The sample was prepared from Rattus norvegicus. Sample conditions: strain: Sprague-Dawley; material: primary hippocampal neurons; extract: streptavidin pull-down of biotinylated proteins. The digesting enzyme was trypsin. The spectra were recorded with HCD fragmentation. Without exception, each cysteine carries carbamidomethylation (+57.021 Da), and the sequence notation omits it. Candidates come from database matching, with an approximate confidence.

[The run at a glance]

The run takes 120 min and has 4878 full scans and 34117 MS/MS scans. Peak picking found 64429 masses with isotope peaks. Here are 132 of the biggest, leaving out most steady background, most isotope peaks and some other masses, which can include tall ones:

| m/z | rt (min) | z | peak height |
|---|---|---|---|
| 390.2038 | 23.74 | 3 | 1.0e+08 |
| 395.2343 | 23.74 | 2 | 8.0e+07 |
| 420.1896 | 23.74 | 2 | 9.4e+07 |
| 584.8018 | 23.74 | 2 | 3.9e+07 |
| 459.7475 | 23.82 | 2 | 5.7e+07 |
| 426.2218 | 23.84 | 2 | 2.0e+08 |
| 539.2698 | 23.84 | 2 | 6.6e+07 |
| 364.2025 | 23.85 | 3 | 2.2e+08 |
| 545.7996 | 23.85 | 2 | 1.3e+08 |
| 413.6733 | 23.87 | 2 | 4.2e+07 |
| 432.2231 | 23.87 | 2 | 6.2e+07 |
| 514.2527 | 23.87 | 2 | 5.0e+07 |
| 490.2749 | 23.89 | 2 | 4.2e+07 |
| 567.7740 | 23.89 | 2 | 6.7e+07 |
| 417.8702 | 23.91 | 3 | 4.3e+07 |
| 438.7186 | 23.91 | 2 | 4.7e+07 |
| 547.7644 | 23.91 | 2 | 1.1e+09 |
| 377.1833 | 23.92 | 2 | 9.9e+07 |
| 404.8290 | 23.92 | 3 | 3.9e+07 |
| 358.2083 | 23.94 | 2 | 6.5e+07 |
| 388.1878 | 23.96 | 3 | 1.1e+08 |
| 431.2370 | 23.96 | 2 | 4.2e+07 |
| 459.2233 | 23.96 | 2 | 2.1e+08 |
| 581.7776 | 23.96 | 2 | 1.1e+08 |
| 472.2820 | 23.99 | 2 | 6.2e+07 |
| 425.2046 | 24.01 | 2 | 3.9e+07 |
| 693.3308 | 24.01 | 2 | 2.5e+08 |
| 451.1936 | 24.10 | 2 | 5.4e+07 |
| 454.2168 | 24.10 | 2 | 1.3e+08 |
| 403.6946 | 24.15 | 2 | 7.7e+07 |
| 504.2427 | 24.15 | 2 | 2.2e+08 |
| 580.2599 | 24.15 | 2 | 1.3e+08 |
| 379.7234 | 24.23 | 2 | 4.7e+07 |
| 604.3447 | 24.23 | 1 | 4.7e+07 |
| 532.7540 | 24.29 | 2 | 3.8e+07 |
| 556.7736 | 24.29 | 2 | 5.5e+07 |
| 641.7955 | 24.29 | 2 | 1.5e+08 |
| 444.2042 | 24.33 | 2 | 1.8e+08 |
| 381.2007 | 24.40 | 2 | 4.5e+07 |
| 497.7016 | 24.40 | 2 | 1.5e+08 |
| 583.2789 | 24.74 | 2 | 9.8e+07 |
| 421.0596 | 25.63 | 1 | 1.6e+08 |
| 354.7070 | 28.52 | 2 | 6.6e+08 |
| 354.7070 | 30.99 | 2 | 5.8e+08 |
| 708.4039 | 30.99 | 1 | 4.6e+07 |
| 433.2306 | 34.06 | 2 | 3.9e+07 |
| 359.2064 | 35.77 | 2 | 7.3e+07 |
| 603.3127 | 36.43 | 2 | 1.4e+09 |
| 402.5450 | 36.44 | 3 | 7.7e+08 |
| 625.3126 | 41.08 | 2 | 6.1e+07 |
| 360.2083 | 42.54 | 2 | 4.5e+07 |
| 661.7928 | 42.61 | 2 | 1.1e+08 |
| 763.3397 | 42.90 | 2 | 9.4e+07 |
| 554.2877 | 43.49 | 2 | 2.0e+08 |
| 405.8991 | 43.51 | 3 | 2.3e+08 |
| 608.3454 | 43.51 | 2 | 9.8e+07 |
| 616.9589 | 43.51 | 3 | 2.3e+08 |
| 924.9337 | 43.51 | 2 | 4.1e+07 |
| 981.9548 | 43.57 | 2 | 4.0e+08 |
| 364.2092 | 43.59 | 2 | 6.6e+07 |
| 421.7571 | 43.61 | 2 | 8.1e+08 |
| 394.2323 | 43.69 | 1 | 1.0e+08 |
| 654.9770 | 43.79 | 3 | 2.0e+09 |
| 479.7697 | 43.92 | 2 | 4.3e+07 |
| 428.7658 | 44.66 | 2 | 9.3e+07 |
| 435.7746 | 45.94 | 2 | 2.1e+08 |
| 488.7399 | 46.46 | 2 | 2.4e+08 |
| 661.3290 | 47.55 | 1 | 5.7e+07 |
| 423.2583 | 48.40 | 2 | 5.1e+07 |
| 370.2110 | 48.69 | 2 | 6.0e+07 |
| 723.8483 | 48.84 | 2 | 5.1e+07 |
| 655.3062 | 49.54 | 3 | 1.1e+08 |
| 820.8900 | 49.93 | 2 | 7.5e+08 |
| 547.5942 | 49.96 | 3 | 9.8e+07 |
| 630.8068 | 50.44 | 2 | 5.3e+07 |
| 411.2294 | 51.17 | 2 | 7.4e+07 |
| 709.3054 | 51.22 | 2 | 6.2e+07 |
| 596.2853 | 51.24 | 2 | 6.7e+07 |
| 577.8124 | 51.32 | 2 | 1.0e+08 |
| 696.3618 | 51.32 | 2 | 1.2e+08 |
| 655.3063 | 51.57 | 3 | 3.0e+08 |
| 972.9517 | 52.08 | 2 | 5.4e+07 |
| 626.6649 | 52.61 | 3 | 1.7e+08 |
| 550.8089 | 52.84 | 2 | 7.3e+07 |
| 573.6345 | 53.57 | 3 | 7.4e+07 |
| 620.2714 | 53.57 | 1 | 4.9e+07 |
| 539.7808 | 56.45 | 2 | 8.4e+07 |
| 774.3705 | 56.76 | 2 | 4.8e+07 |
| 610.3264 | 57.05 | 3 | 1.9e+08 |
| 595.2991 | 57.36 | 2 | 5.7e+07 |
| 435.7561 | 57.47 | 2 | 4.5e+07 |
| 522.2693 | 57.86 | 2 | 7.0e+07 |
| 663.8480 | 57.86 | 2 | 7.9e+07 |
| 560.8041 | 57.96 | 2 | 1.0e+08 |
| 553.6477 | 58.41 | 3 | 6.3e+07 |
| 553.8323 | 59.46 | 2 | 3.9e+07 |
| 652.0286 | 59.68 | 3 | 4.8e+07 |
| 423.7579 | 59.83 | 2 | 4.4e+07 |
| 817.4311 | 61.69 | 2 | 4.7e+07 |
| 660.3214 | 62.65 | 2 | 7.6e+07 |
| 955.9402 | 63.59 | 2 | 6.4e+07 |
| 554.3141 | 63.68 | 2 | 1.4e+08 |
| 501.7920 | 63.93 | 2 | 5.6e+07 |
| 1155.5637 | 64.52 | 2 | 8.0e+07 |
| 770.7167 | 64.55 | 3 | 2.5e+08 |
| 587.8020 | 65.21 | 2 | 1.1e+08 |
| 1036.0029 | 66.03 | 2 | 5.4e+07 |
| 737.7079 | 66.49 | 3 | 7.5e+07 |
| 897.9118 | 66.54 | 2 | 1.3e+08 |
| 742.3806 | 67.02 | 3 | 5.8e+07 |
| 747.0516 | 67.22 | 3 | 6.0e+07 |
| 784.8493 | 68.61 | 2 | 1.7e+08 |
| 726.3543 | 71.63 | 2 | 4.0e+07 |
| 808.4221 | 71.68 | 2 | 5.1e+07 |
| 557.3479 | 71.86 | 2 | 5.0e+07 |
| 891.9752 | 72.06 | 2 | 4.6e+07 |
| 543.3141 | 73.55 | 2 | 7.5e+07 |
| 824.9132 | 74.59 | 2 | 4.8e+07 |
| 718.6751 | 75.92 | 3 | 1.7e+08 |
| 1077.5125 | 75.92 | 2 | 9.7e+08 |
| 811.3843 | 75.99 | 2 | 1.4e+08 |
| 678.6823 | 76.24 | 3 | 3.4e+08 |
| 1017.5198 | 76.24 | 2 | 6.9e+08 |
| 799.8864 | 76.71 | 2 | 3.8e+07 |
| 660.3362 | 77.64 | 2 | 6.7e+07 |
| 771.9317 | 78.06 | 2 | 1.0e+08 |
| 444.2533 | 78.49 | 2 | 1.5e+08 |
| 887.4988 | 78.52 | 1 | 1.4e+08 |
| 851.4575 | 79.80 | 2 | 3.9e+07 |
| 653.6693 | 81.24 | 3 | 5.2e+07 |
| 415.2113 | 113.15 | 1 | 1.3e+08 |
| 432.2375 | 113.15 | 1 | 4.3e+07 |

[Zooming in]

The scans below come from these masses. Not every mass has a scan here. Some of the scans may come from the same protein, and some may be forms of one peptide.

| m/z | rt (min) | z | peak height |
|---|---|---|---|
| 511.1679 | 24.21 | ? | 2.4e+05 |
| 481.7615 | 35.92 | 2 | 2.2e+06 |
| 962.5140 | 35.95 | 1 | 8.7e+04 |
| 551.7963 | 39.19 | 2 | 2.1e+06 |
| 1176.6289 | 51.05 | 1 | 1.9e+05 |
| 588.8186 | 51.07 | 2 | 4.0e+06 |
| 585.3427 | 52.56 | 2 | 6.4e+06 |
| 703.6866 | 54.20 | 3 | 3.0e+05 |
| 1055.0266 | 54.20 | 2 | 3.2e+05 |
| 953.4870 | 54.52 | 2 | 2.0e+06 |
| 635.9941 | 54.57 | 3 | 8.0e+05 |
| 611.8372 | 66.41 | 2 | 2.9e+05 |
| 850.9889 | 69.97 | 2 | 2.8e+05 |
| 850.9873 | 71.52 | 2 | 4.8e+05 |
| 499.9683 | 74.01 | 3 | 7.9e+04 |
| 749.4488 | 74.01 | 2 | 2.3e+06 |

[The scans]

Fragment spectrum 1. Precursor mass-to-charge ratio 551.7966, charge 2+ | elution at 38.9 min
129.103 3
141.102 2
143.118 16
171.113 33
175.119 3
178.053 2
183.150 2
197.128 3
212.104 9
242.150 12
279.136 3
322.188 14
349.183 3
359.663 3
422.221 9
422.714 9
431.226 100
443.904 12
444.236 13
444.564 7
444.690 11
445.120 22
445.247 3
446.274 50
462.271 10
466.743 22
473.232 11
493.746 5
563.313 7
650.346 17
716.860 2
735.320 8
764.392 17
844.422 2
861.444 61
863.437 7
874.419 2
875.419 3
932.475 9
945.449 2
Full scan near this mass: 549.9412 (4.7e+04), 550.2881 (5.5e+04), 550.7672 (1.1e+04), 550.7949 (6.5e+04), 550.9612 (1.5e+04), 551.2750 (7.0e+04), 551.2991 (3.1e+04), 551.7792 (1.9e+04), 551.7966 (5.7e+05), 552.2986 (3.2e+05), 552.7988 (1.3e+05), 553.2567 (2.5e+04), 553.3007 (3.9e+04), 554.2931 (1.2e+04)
Peptide: GLAPNSTLSSR
Probability: 99%
Close rivals: -
Protein: Ankyrin 3 (Ank3, A0ABK0M8U1)
Ion assignments:
129.103 3 unknown
141.102 2 unknown
143.118 16 a2
171.113 33 b2
175.119 3 y1
178.053 2 unknown
183.150 2 unknown
197.128 3 unknown
212.104 9 int PN
242.150 12 b3
279.136 3 unknown
322.188 14 unknown
349.183 3 y3
359.663 3 unknown
422.221 9 y8-18^2
422.714 9 y8-17^2
431.226 100 y8^2
443.904 12 unknown
444.236 13 unknown
444.564 7 unknown
444.690 11 unknown
445.120 22 unknown
445.247 3 unknown
446.274 50 unknown
462.271 10 y4
466.743 22 y9^2
473.232 11 unknown
493.746 5 unknown
563.313 7 y5
650.346 17 y6
716.860 2 unknown
735.320 8 unknown
764.392 17 y7
844.422 2 y8-17
861.444 61 y8
863.437 7 unknown
874.419 2 unknown
875.419 3 unknown
932.475 9 y9
945.449 2 unknown

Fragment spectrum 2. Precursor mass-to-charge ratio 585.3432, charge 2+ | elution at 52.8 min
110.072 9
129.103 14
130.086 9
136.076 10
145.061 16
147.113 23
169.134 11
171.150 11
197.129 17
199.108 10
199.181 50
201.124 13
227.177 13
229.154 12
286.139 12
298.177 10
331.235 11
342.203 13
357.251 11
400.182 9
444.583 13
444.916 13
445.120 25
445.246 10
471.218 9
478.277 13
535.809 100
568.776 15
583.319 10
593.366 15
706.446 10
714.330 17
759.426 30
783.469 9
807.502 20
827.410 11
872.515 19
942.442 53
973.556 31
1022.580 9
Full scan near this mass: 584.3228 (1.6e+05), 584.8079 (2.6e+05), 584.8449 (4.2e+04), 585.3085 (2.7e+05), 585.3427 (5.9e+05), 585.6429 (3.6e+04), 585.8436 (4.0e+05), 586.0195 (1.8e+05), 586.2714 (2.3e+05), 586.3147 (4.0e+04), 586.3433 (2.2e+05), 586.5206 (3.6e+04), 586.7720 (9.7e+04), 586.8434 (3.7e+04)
Peptide: VPTITEATPIK
Probability: 99%
Close rivals: -
Protein: Ankyrin 3 (Ank3, A0ABK0M8U1)
Ion assignments:
110.072 9 unknown
129.103 14 y1-18
130.086 9 y1-17
136.076 10 unknown
145.061 16 unknown
147.113 23 y1
169.134 11 a2
171.150 11 unknown
197.129 17 b2
199.108 10 unknown
199.181 50 unknown
201.124 13 unknown
227.177 13 unknown
229.154 12 unknown
286.139 12 unknown
298.177 10 b3
331.235 11 unknown
342.203 13 unknown
357.251 11 y3
400.182 9 unknown
444.583 13 unknown
444.916 13 unknown
445.120 25 unknown
445.246 10 unknown
471.218 9 unknown
478.277 13 y9-18^2
535.809 100 y10^2
568.776 15 unknown
583.319 10 unknown
593.366 15 unknown
706.446 10 unknown
714.330 17 unknown
759.426 30 y7
783.469 9 unknown
807.502 20 unknown
827.410 11 unknown
872.515 19 y8
942.442 53 unknown
973.556 31 y9
1022.580 9 unknown

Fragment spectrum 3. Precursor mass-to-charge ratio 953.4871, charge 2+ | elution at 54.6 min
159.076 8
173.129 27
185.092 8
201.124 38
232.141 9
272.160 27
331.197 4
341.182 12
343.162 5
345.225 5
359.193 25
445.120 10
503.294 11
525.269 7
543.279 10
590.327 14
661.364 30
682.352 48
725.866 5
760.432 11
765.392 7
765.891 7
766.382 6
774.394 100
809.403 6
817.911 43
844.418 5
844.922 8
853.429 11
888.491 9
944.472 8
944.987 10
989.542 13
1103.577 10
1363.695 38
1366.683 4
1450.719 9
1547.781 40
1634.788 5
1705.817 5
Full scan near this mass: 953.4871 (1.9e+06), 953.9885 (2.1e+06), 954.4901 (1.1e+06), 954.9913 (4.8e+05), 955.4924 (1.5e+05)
Peptide: TVASPSPYNTQVASGTLGR
Probability: 99%
Close rivals: -
Protein: Ankyrin 3 (Ank3, A0ABK0M8U1)
Ion assignments:
159.076 8 int AS
173.129 27 a2
185.092 8 int SP
201.124 38 b2
232.141 9 y2
272.160 27 b3
331.197 4 a4
341.182 12 b4-18
343.162 5 int ASPS
345.225 5 y3
359.193 25 b4
445.120 10 unknown
503.294 11 y5
525.269 7 b6-18
543.279 10 b6
590.327 14 y6
661.364 30 y7
682.352 48 y13^2
725.866 5 y14^2
760.432 11 y8
765.392 7 y15-18^2
765.891 7 y15-18^2 iso1
766.382 6 unknown
774.394 100 y15^2
809.403 6 y16-17^2
817.911 43 y16^2
844.418 5 y17-18^2
844.922 8 y17-17^2
853.429 11 y17^2
888.491 9 y9
944.472 8 unknown
944.987 10 unknown
989.542 13 y10
1103.577 10 y11
1363.695 38 y13
1366.683 4 unknown
1450.719 9 y14
1547.781 40 y15
1634.788 5 unknown
1705.817 5 unknown

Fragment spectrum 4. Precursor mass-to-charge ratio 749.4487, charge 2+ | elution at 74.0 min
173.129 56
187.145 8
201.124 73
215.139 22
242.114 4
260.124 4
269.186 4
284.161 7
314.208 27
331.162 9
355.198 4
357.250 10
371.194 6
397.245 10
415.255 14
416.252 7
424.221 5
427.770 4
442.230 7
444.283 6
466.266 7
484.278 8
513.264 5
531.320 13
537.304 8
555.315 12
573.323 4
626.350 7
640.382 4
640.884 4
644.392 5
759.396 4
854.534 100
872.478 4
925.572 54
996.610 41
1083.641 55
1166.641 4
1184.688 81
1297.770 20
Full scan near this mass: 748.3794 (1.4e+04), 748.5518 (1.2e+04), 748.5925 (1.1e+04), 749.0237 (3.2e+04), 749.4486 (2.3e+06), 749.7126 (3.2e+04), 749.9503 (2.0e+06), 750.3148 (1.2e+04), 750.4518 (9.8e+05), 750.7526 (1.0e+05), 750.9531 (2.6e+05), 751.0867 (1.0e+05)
Peptide: SIITSAAPLISSPLK
Probability: 99%
Close rivals: -
Protein: Ankyrin 3 (Ank3, A0ABK0M8U1)
Ion assignments:
173.129 56 a2
187.145 8 int IT-28
201.124 73 b2
215.139 22 int IT
242.114 4 int TSA-18
260.124 4 int TSA
269.186 4 unknown
284.161 7 unknown
314.208 27 b3
331.162 9 int TSAA
355.198 4 unknown
357.250 10 y3
371.194 6 unknown
397.245 10 b4-18
415.255 14 b4
416.252 7 unknown
424.221 5 unknown
427.770 4 y8^2
442.230 7 unknown
444.283 6 y4
466.266 7 unknown
484.278 8 b5-18
513.264 5 unknown
531.320 13 unknown
537.304 8 unknown
555.315 12 b6-18
573.323 4 b6
626.350 7 b7-18
640.382 4 y13-18^2
640.884 4 y13-18^2 iso1
644.392 5 y6
759.396 4 unknown
854.534 100 y8
872.478 4 unknown
925.572 54 y9
996.610 41 y10
1083.641 55 y11
1166.641 4 unknown
1184.688 81 y12
1297.770 20 y13

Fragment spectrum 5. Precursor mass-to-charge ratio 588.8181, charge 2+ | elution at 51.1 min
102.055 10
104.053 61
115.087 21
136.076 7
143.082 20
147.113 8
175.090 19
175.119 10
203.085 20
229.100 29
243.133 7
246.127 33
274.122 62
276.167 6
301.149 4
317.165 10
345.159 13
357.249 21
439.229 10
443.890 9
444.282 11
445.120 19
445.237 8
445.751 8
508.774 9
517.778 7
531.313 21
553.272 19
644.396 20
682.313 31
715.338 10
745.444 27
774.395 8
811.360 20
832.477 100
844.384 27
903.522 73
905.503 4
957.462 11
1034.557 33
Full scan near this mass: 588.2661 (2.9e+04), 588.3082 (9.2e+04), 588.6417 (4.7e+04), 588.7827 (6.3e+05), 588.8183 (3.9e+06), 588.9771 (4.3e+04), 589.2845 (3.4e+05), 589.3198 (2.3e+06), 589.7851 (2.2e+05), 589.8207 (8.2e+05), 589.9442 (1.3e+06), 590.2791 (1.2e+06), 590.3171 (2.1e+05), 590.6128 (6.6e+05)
Peptide: AAMASTLSSPLK
Probability: 99%
Close rivals: -
Protein: Ankyrin 3 (Ank3, A0ABK0M8U1)
Ion assignments:
102.055 10 unknown
104.053 61 immonium M
115.087 21 a2
136.076 7 unknown
143.082 20 b2
147.113 8 y1
175.090 19 int AM-28
175.119 10 unknown
203.085 20 int AM
229.100 29 unknown
243.133 7 unknown
246.127 33 a3
274.122 62 b3
276.167 6 unknown
301.149 4 unknown
317.165 10 a4
345.159 13 b4
357.249 21 y3
439.229 10 unknown
443.890 9 unknown
444.282 11 y4
445.120 19 unknown
445.237 8 unknown
445.751 8 unknown
508.774 9 y10-18^2
517.778 7 y10^2
531.313 21 y5
553.272 19 unknown
644.396 20 y6
682.313 31 unknown
715.338 10 b8-18
745.444 27 y7
774.395 8 unknown
811.360 20 unknown
832.477 100 y8
844.384 27 unknown
903.522 73 y9
905.503 4 unknown
957.462 11 unknown
1034.557 33 y10

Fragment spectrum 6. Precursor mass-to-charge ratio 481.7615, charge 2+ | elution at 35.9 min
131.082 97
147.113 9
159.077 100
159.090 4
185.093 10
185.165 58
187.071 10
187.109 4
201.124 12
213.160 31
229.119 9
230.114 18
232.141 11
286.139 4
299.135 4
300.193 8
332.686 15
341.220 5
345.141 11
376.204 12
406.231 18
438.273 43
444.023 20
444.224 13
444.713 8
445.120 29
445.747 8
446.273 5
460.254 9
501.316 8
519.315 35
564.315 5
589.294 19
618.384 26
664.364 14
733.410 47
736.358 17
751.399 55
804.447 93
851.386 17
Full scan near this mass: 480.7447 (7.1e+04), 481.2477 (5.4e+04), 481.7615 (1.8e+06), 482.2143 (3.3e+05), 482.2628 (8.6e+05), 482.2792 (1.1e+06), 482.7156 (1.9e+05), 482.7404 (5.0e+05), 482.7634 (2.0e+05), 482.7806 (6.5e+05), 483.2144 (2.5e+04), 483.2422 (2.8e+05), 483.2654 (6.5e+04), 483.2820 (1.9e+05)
Peptide: SAADVISTAK
Probability: 99%
Close rivals: -
Protein: Ankyrin 3 (Ank3, A0ABK0M8U1)
Ion assignments:
131.082 97 a2
147.113 9 y1
159.077 100 b2
159.090 4 unknown
185.093 10 unknown
185.165 58 unknown
187.071 10 int AD
187.109 4 unknown
201.124 12 y2-17
213.160 31 unknown
229.119 9 unknown
230.114 18 b3
232.141 11 unknown
286.139 4 int ADV
299.135 4 unknown
300.193 8 unknown
332.686 15 unknown
341.220 5 unknown
345.141 11 b4
376.204 12 unknown
406.231 18 y4
438.273 43 unknown
444.023 20 unknown
444.224 13 unknown
444.713 8 unknown
445.120 29 unknown
445.747 8 unknown
446.273 5 unknown
460.254 9 unknown
501.316 8 unknown
519.315 35 y5
564.315 5 unknown
589.294 19 unknown
618.384 26 y6
664.364 14 unknown
733.410 47 y7
736.358 17 unknown
751.399 55 unknown
804.447 93 y8
851.386 17 unknown
Another precursor seems to contribute: LVSPEPPPK/2 at m/z 482.28, with 213.16 = b2, 300.19 = b3, 341.22 = y3, 438.27 = y4, 664.36 = y6, 751.40 = y7

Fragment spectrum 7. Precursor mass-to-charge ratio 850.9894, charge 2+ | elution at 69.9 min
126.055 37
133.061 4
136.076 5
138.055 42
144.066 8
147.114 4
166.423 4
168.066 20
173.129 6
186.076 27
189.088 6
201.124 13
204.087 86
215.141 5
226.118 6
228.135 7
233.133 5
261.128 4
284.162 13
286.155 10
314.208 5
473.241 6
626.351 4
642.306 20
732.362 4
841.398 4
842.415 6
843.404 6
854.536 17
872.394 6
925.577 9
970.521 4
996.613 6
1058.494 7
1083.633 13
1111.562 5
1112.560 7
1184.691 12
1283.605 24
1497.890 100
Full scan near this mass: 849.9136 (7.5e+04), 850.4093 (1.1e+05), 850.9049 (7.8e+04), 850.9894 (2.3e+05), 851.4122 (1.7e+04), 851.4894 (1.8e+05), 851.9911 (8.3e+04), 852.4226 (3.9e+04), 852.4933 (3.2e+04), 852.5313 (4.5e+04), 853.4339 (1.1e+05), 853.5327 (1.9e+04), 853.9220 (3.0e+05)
Peptide: SIITSAAPLISSPLK plus O-linked sugar of composition HexNAc1 (+203.079 Da), site not determined
Probability: 90%
Close rivals: -
Protein: Ankyrin 3 (Ank3, A0ABK0M8U1)
Ion assignments:
126.055 37 unknown
133.061 4 unknown
136.076 5 unknown
138.055 42 HexNAc fragment
144.066 8 HexNAc fragment
147.114 4 y1
166.423 4 unknown
168.066 20 HexNAc-2H2O
173.129 6 a2
186.076 27 HexNAc-H2O
189.088 6 int TS
201.124 13 b2
204.087 86 HexNAc
215.141 5 int IT
226.118 6 unknown
228.135 7 unknown
233.133 5 unknown
261.128 4 unknown
284.162 13 unknown
286.155 10 unknown
314.208 5 b3
473.241 6 unknown
626.351 4 b7-18
642.306 20 unknown
732.362 4 unknown
841.398 4 unknown
842.415 6 unknown
843.404 6 unknown
854.536 17 y8
872.394 6 unknown
925.577 9 y9
970.521 4 unknown
996.613 6 y10
1058.494 7 unknown
1083.633 13 unknown
1111.562 5 unknown
1112.560 7 unknown
1184.691 12 y12
1283.605 24 unknown
1497.890 100 Y0

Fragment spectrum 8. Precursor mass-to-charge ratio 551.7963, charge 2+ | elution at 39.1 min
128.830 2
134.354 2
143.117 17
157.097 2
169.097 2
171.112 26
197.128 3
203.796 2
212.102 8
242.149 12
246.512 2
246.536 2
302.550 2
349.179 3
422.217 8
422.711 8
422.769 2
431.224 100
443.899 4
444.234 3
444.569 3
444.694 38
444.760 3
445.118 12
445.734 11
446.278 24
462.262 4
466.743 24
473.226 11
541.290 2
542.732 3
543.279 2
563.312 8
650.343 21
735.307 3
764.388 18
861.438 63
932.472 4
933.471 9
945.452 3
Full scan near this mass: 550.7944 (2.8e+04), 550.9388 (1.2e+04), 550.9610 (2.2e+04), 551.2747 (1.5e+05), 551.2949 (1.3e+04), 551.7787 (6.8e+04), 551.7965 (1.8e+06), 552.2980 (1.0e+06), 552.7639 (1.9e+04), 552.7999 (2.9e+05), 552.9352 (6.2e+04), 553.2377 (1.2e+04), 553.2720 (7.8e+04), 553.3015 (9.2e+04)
The same precursor as scan 1 and at about the same time. Recurring here: scan 1's y4, y5, y6, y7, y8, y8^2, y9 and y9^2.
Peptide: GLAPNSTLSSR
Probability: 99%
Close rivals: -
Protein: Ankyrin 3 (Ank3, A0ABK0M8U1)
Ion assignments:
128.830 2 unknown
134.354 2 unknown
143.117 17 a2
157.097 2 unknown
169.097 2 int AP
171.112 26 b2
197.128 3 unknown
203.796 2 unknown
212.102 8 int PN
242.149 12 b3
246.512 2 unknown
246.536 2 unknown
302.550 2 unknown
349.179 3 y3
422.217 8 y8-18^2
422.711 8 y8-17^2
422.769 2 unknown
431.224 100 y8^2
443.899 4 unknown
444.234 3 unknown
444.569 3 unknown
444.694 38 unknown
444.760 3 unknown
445.118 12 unknown
445.734 11 unknown
446.278 24 unknown
462.262 4 y4
466.743 24 y9^2
473.226 11 unknown
541.290 2 unknown
542.732 3 unknown
543.279 2 precursor-17^2
563.312 8 y5
650.343 21 y6
735.307 3 unknown
764.388 18 y7
861.438 63 y8
932.472 4 y9
933.471 9 unknown
945.452 3 unknown

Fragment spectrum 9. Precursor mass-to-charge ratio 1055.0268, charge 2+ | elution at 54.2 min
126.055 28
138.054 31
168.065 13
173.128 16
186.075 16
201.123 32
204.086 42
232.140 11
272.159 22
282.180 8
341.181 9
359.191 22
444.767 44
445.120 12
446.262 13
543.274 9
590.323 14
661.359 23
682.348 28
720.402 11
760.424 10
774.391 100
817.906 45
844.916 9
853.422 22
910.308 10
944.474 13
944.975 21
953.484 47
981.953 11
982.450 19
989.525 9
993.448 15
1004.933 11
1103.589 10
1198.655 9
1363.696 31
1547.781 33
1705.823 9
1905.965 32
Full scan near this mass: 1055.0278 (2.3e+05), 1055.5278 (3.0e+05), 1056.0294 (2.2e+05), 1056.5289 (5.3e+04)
Peptide: TVASPSPYNTQVASGTLGR and O-linked sugar of composition HexNAc1 (+203.079 Da), position not fixed by the fragments
Probability: 90%
Close rivals: -
Protein: Ankyrin 3 (Ank3, A0ABK0M8U1)
Ion assignments:
126.055 28 unknown
138.054 31 HexNAc fragment
168.065 13 HexNAc-2H2O
173.128 16 a2
186.075 16 HexNAc-H2O
201.123 32 b2
204.086 42 HexNAc
232.140 11 y2
272.159 22 b3
282.180 8 unknown
341.181 9 b4-18
359.191 22 b4
444.767 44 unknown
445.120 12 unknown
446.262 13 unknown
543.274 9 b6
590.323 14 y6
661.359 23 y7
682.348 28 y13^2
720.402 11 unknown
760.424 10 y8
774.391 100 y15^2
817.906 45 y16^2
844.916 9 y17-17^2
853.422 22 y17^2
910.308 10 unknown
944.474 13 unknown
944.975 21 unknown
953.484 47 Y0^2
981.953 11 unknown
982.450 19 unknown
989.525 9 y10
993.448 15 unknown
1004.933 11 unknown
1103.589 10 unknown
1198.655 9 unknown
1363.696 31 y13
1547.781 33 y15
1705.823 9 unknown
1905.965 32 Y0

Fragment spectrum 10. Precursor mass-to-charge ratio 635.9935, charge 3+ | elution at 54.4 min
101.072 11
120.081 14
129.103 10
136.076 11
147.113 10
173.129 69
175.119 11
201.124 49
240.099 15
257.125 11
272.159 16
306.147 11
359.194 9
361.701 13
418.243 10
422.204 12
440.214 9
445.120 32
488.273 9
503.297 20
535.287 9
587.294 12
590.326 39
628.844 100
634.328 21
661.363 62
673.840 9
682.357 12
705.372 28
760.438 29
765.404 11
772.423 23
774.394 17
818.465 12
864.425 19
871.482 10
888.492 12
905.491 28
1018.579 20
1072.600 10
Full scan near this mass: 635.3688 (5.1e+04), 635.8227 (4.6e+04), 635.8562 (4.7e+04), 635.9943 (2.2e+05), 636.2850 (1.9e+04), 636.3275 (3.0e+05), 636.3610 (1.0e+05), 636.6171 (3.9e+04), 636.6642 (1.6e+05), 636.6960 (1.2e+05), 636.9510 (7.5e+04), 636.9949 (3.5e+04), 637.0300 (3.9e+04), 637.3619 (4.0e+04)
The same neutral mass as scan 3, in a different charge state and at about the same time. The peaks in common include that scan's b4, y5, y6, y7, y8, y9, y13^2 and y15^2.
Peptide: TVASPSPYNTQVASGTLGR
Probability: 99%
Close rivals: -
Protein: Ankyrin 3 (Ank3, A0ABK0M8U1)
Ion assignments:
101.072 11 immonium Q
120.081 14 unknown
129.103 10 unknown
136.076 11 immonium Y
147.113 10 unknown
173.129 69 a2
175.119 11 y1
201.124 49 b2
240.099 15 unknown
257.125 11 unknown
272.159 16 b3
306.147 11 unknown
359.194 9 b4
361.701 13 unknown
418.243 10 unknown
422.204 12 unknown
440.214 9 unknown
445.120 32 unknown
488.273 9 unknown
503.297 20 y5
535.287 9 unknown
587.294 12 unknown
590.326 39 y6
628.844 100 unknown
634.328 21 unknown
661.363 62 y7
673.840 9 y13-17^2
682.357 12 y13^2
705.372 28 unknown
760.438 29 y8
765.404 11 unknown
772.423 23 unknown
774.394 17 y15^2
818.465 12 unknown
864.425 19 unknown
871.482 10 unknown
888.492 12 y9
905.491 28 unknown
1018.579 20 unknown
1072.600 10 unknown

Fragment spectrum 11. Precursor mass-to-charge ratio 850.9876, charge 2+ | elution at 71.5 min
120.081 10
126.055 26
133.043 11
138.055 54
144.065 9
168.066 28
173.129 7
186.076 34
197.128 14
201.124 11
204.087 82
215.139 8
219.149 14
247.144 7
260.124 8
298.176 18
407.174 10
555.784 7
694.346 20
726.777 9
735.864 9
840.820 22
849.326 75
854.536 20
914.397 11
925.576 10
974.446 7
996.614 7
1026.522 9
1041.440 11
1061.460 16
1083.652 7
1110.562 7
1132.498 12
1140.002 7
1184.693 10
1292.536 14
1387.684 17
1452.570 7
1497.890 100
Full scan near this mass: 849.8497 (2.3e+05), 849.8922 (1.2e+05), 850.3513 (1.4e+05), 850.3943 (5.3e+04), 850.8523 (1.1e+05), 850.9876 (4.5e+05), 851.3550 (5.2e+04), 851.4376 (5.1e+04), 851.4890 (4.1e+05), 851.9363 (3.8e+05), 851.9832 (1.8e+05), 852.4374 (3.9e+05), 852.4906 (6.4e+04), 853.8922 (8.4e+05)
Peptide: SIITSAAPLISSPLK with O-linked sugar of composition HexNAc1 (+203.079 Da); the site is not settled
Probability: 90%
Close rivals: -
Protein: Ankyrin 3 (Ank3, A0ABK0M8U1)
Ion assignments:
120.081 10 unknown
126.055 26 unknown
133.043 11 unknown
138.055 54 HexNAc fragment
144.065 9 HexNAc fragment
168.066 28 HexNAc-2H2O
173.129 7 a2
186.076 34 HexNAc-H2O
197.128 14 int IT-18
201.124 11 b2
204.087 82 HexNAc
215.139 8 int IT
219.149 14 unknown
247.144 7 unknown
260.124 8 int TSA
298.176 18 int SPL
407.174 10 unknown
555.784 7 unknown
694.346 20 unknown
726.777 9 unknown
735.864 9 unknown
840.820 22 unknown
849.326 75 unknown
854.536 20 y8
914.397 11 unknown
925.576 10 y9
974.446 7 unknown
996.614 7 y10
1026.522 9 unknown
1041.440 11 unknown
1061.460 16 unknown
1083.652 7 y11
1110.562 7 unknown
1132.498 12 unknown
1140.002 7 unknown
1184.693 10 y12
1292.536 14 unknown
1387.684 17 unknown
1452.570 7 unknown
1497.890 100 Y0

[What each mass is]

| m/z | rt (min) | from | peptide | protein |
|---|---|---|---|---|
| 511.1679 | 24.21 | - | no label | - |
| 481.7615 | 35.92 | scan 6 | SAADVISTAK | Ank3 |
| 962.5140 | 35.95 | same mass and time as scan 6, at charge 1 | SAADVISTAK | Ank3 |
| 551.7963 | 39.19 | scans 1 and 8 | GLAPNSTLSSR | Ank3 |
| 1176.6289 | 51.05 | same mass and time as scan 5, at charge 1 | AAMASTLSSPLK | Ank3 |
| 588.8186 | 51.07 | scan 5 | AAMASTLSSPLK | Ank3 |
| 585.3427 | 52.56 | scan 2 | VPTITEATPIK | Ank3 |
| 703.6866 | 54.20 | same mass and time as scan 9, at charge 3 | TVASPSPYNTQVASGTLGR with O-linked sugar of composition HexNAc1 (+203.079 Da) (unlocalised) | Ank3 |
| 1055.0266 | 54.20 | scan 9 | TVASPSPYNTQVASGTLGR, carrying O-linked sugar of composition HexNAc1 (+203.079 Da) at an undetermined site | Ank3 |
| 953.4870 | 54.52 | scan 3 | TVASPSPYNTQVASGTLGR | Ank3 |
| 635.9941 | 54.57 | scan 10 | TVASPSPYNTQVASGTLGR | Ank3 |
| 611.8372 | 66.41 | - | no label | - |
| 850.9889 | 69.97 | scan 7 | SIITSAAPLISSPLK with O-linked sugar of composition HexNAc1 (+203.079 Da); the site is not settled | Ank3 |
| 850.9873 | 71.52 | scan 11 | SIITSAAPLISSPLK with O-linked sugar of composition HexNAc1 (+203.079 Da); the site is not settled | Ank3 |
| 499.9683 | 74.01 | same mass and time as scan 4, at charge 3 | SIITSAAPLISSPLK | Ank3 |
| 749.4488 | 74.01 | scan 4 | SIITSAAPLISSPLK | Ank3 |

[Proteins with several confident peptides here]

- Scans 1, 2, 3, 4, 5, 6, 7, 8, 9, 10 and 11: 6 peptides of Ankyrin 3 (Ank3, A0ABK0M8U1). These scans cover residues 1544-1584, 1623-1637 and 1645-1666 of its 4292 residues.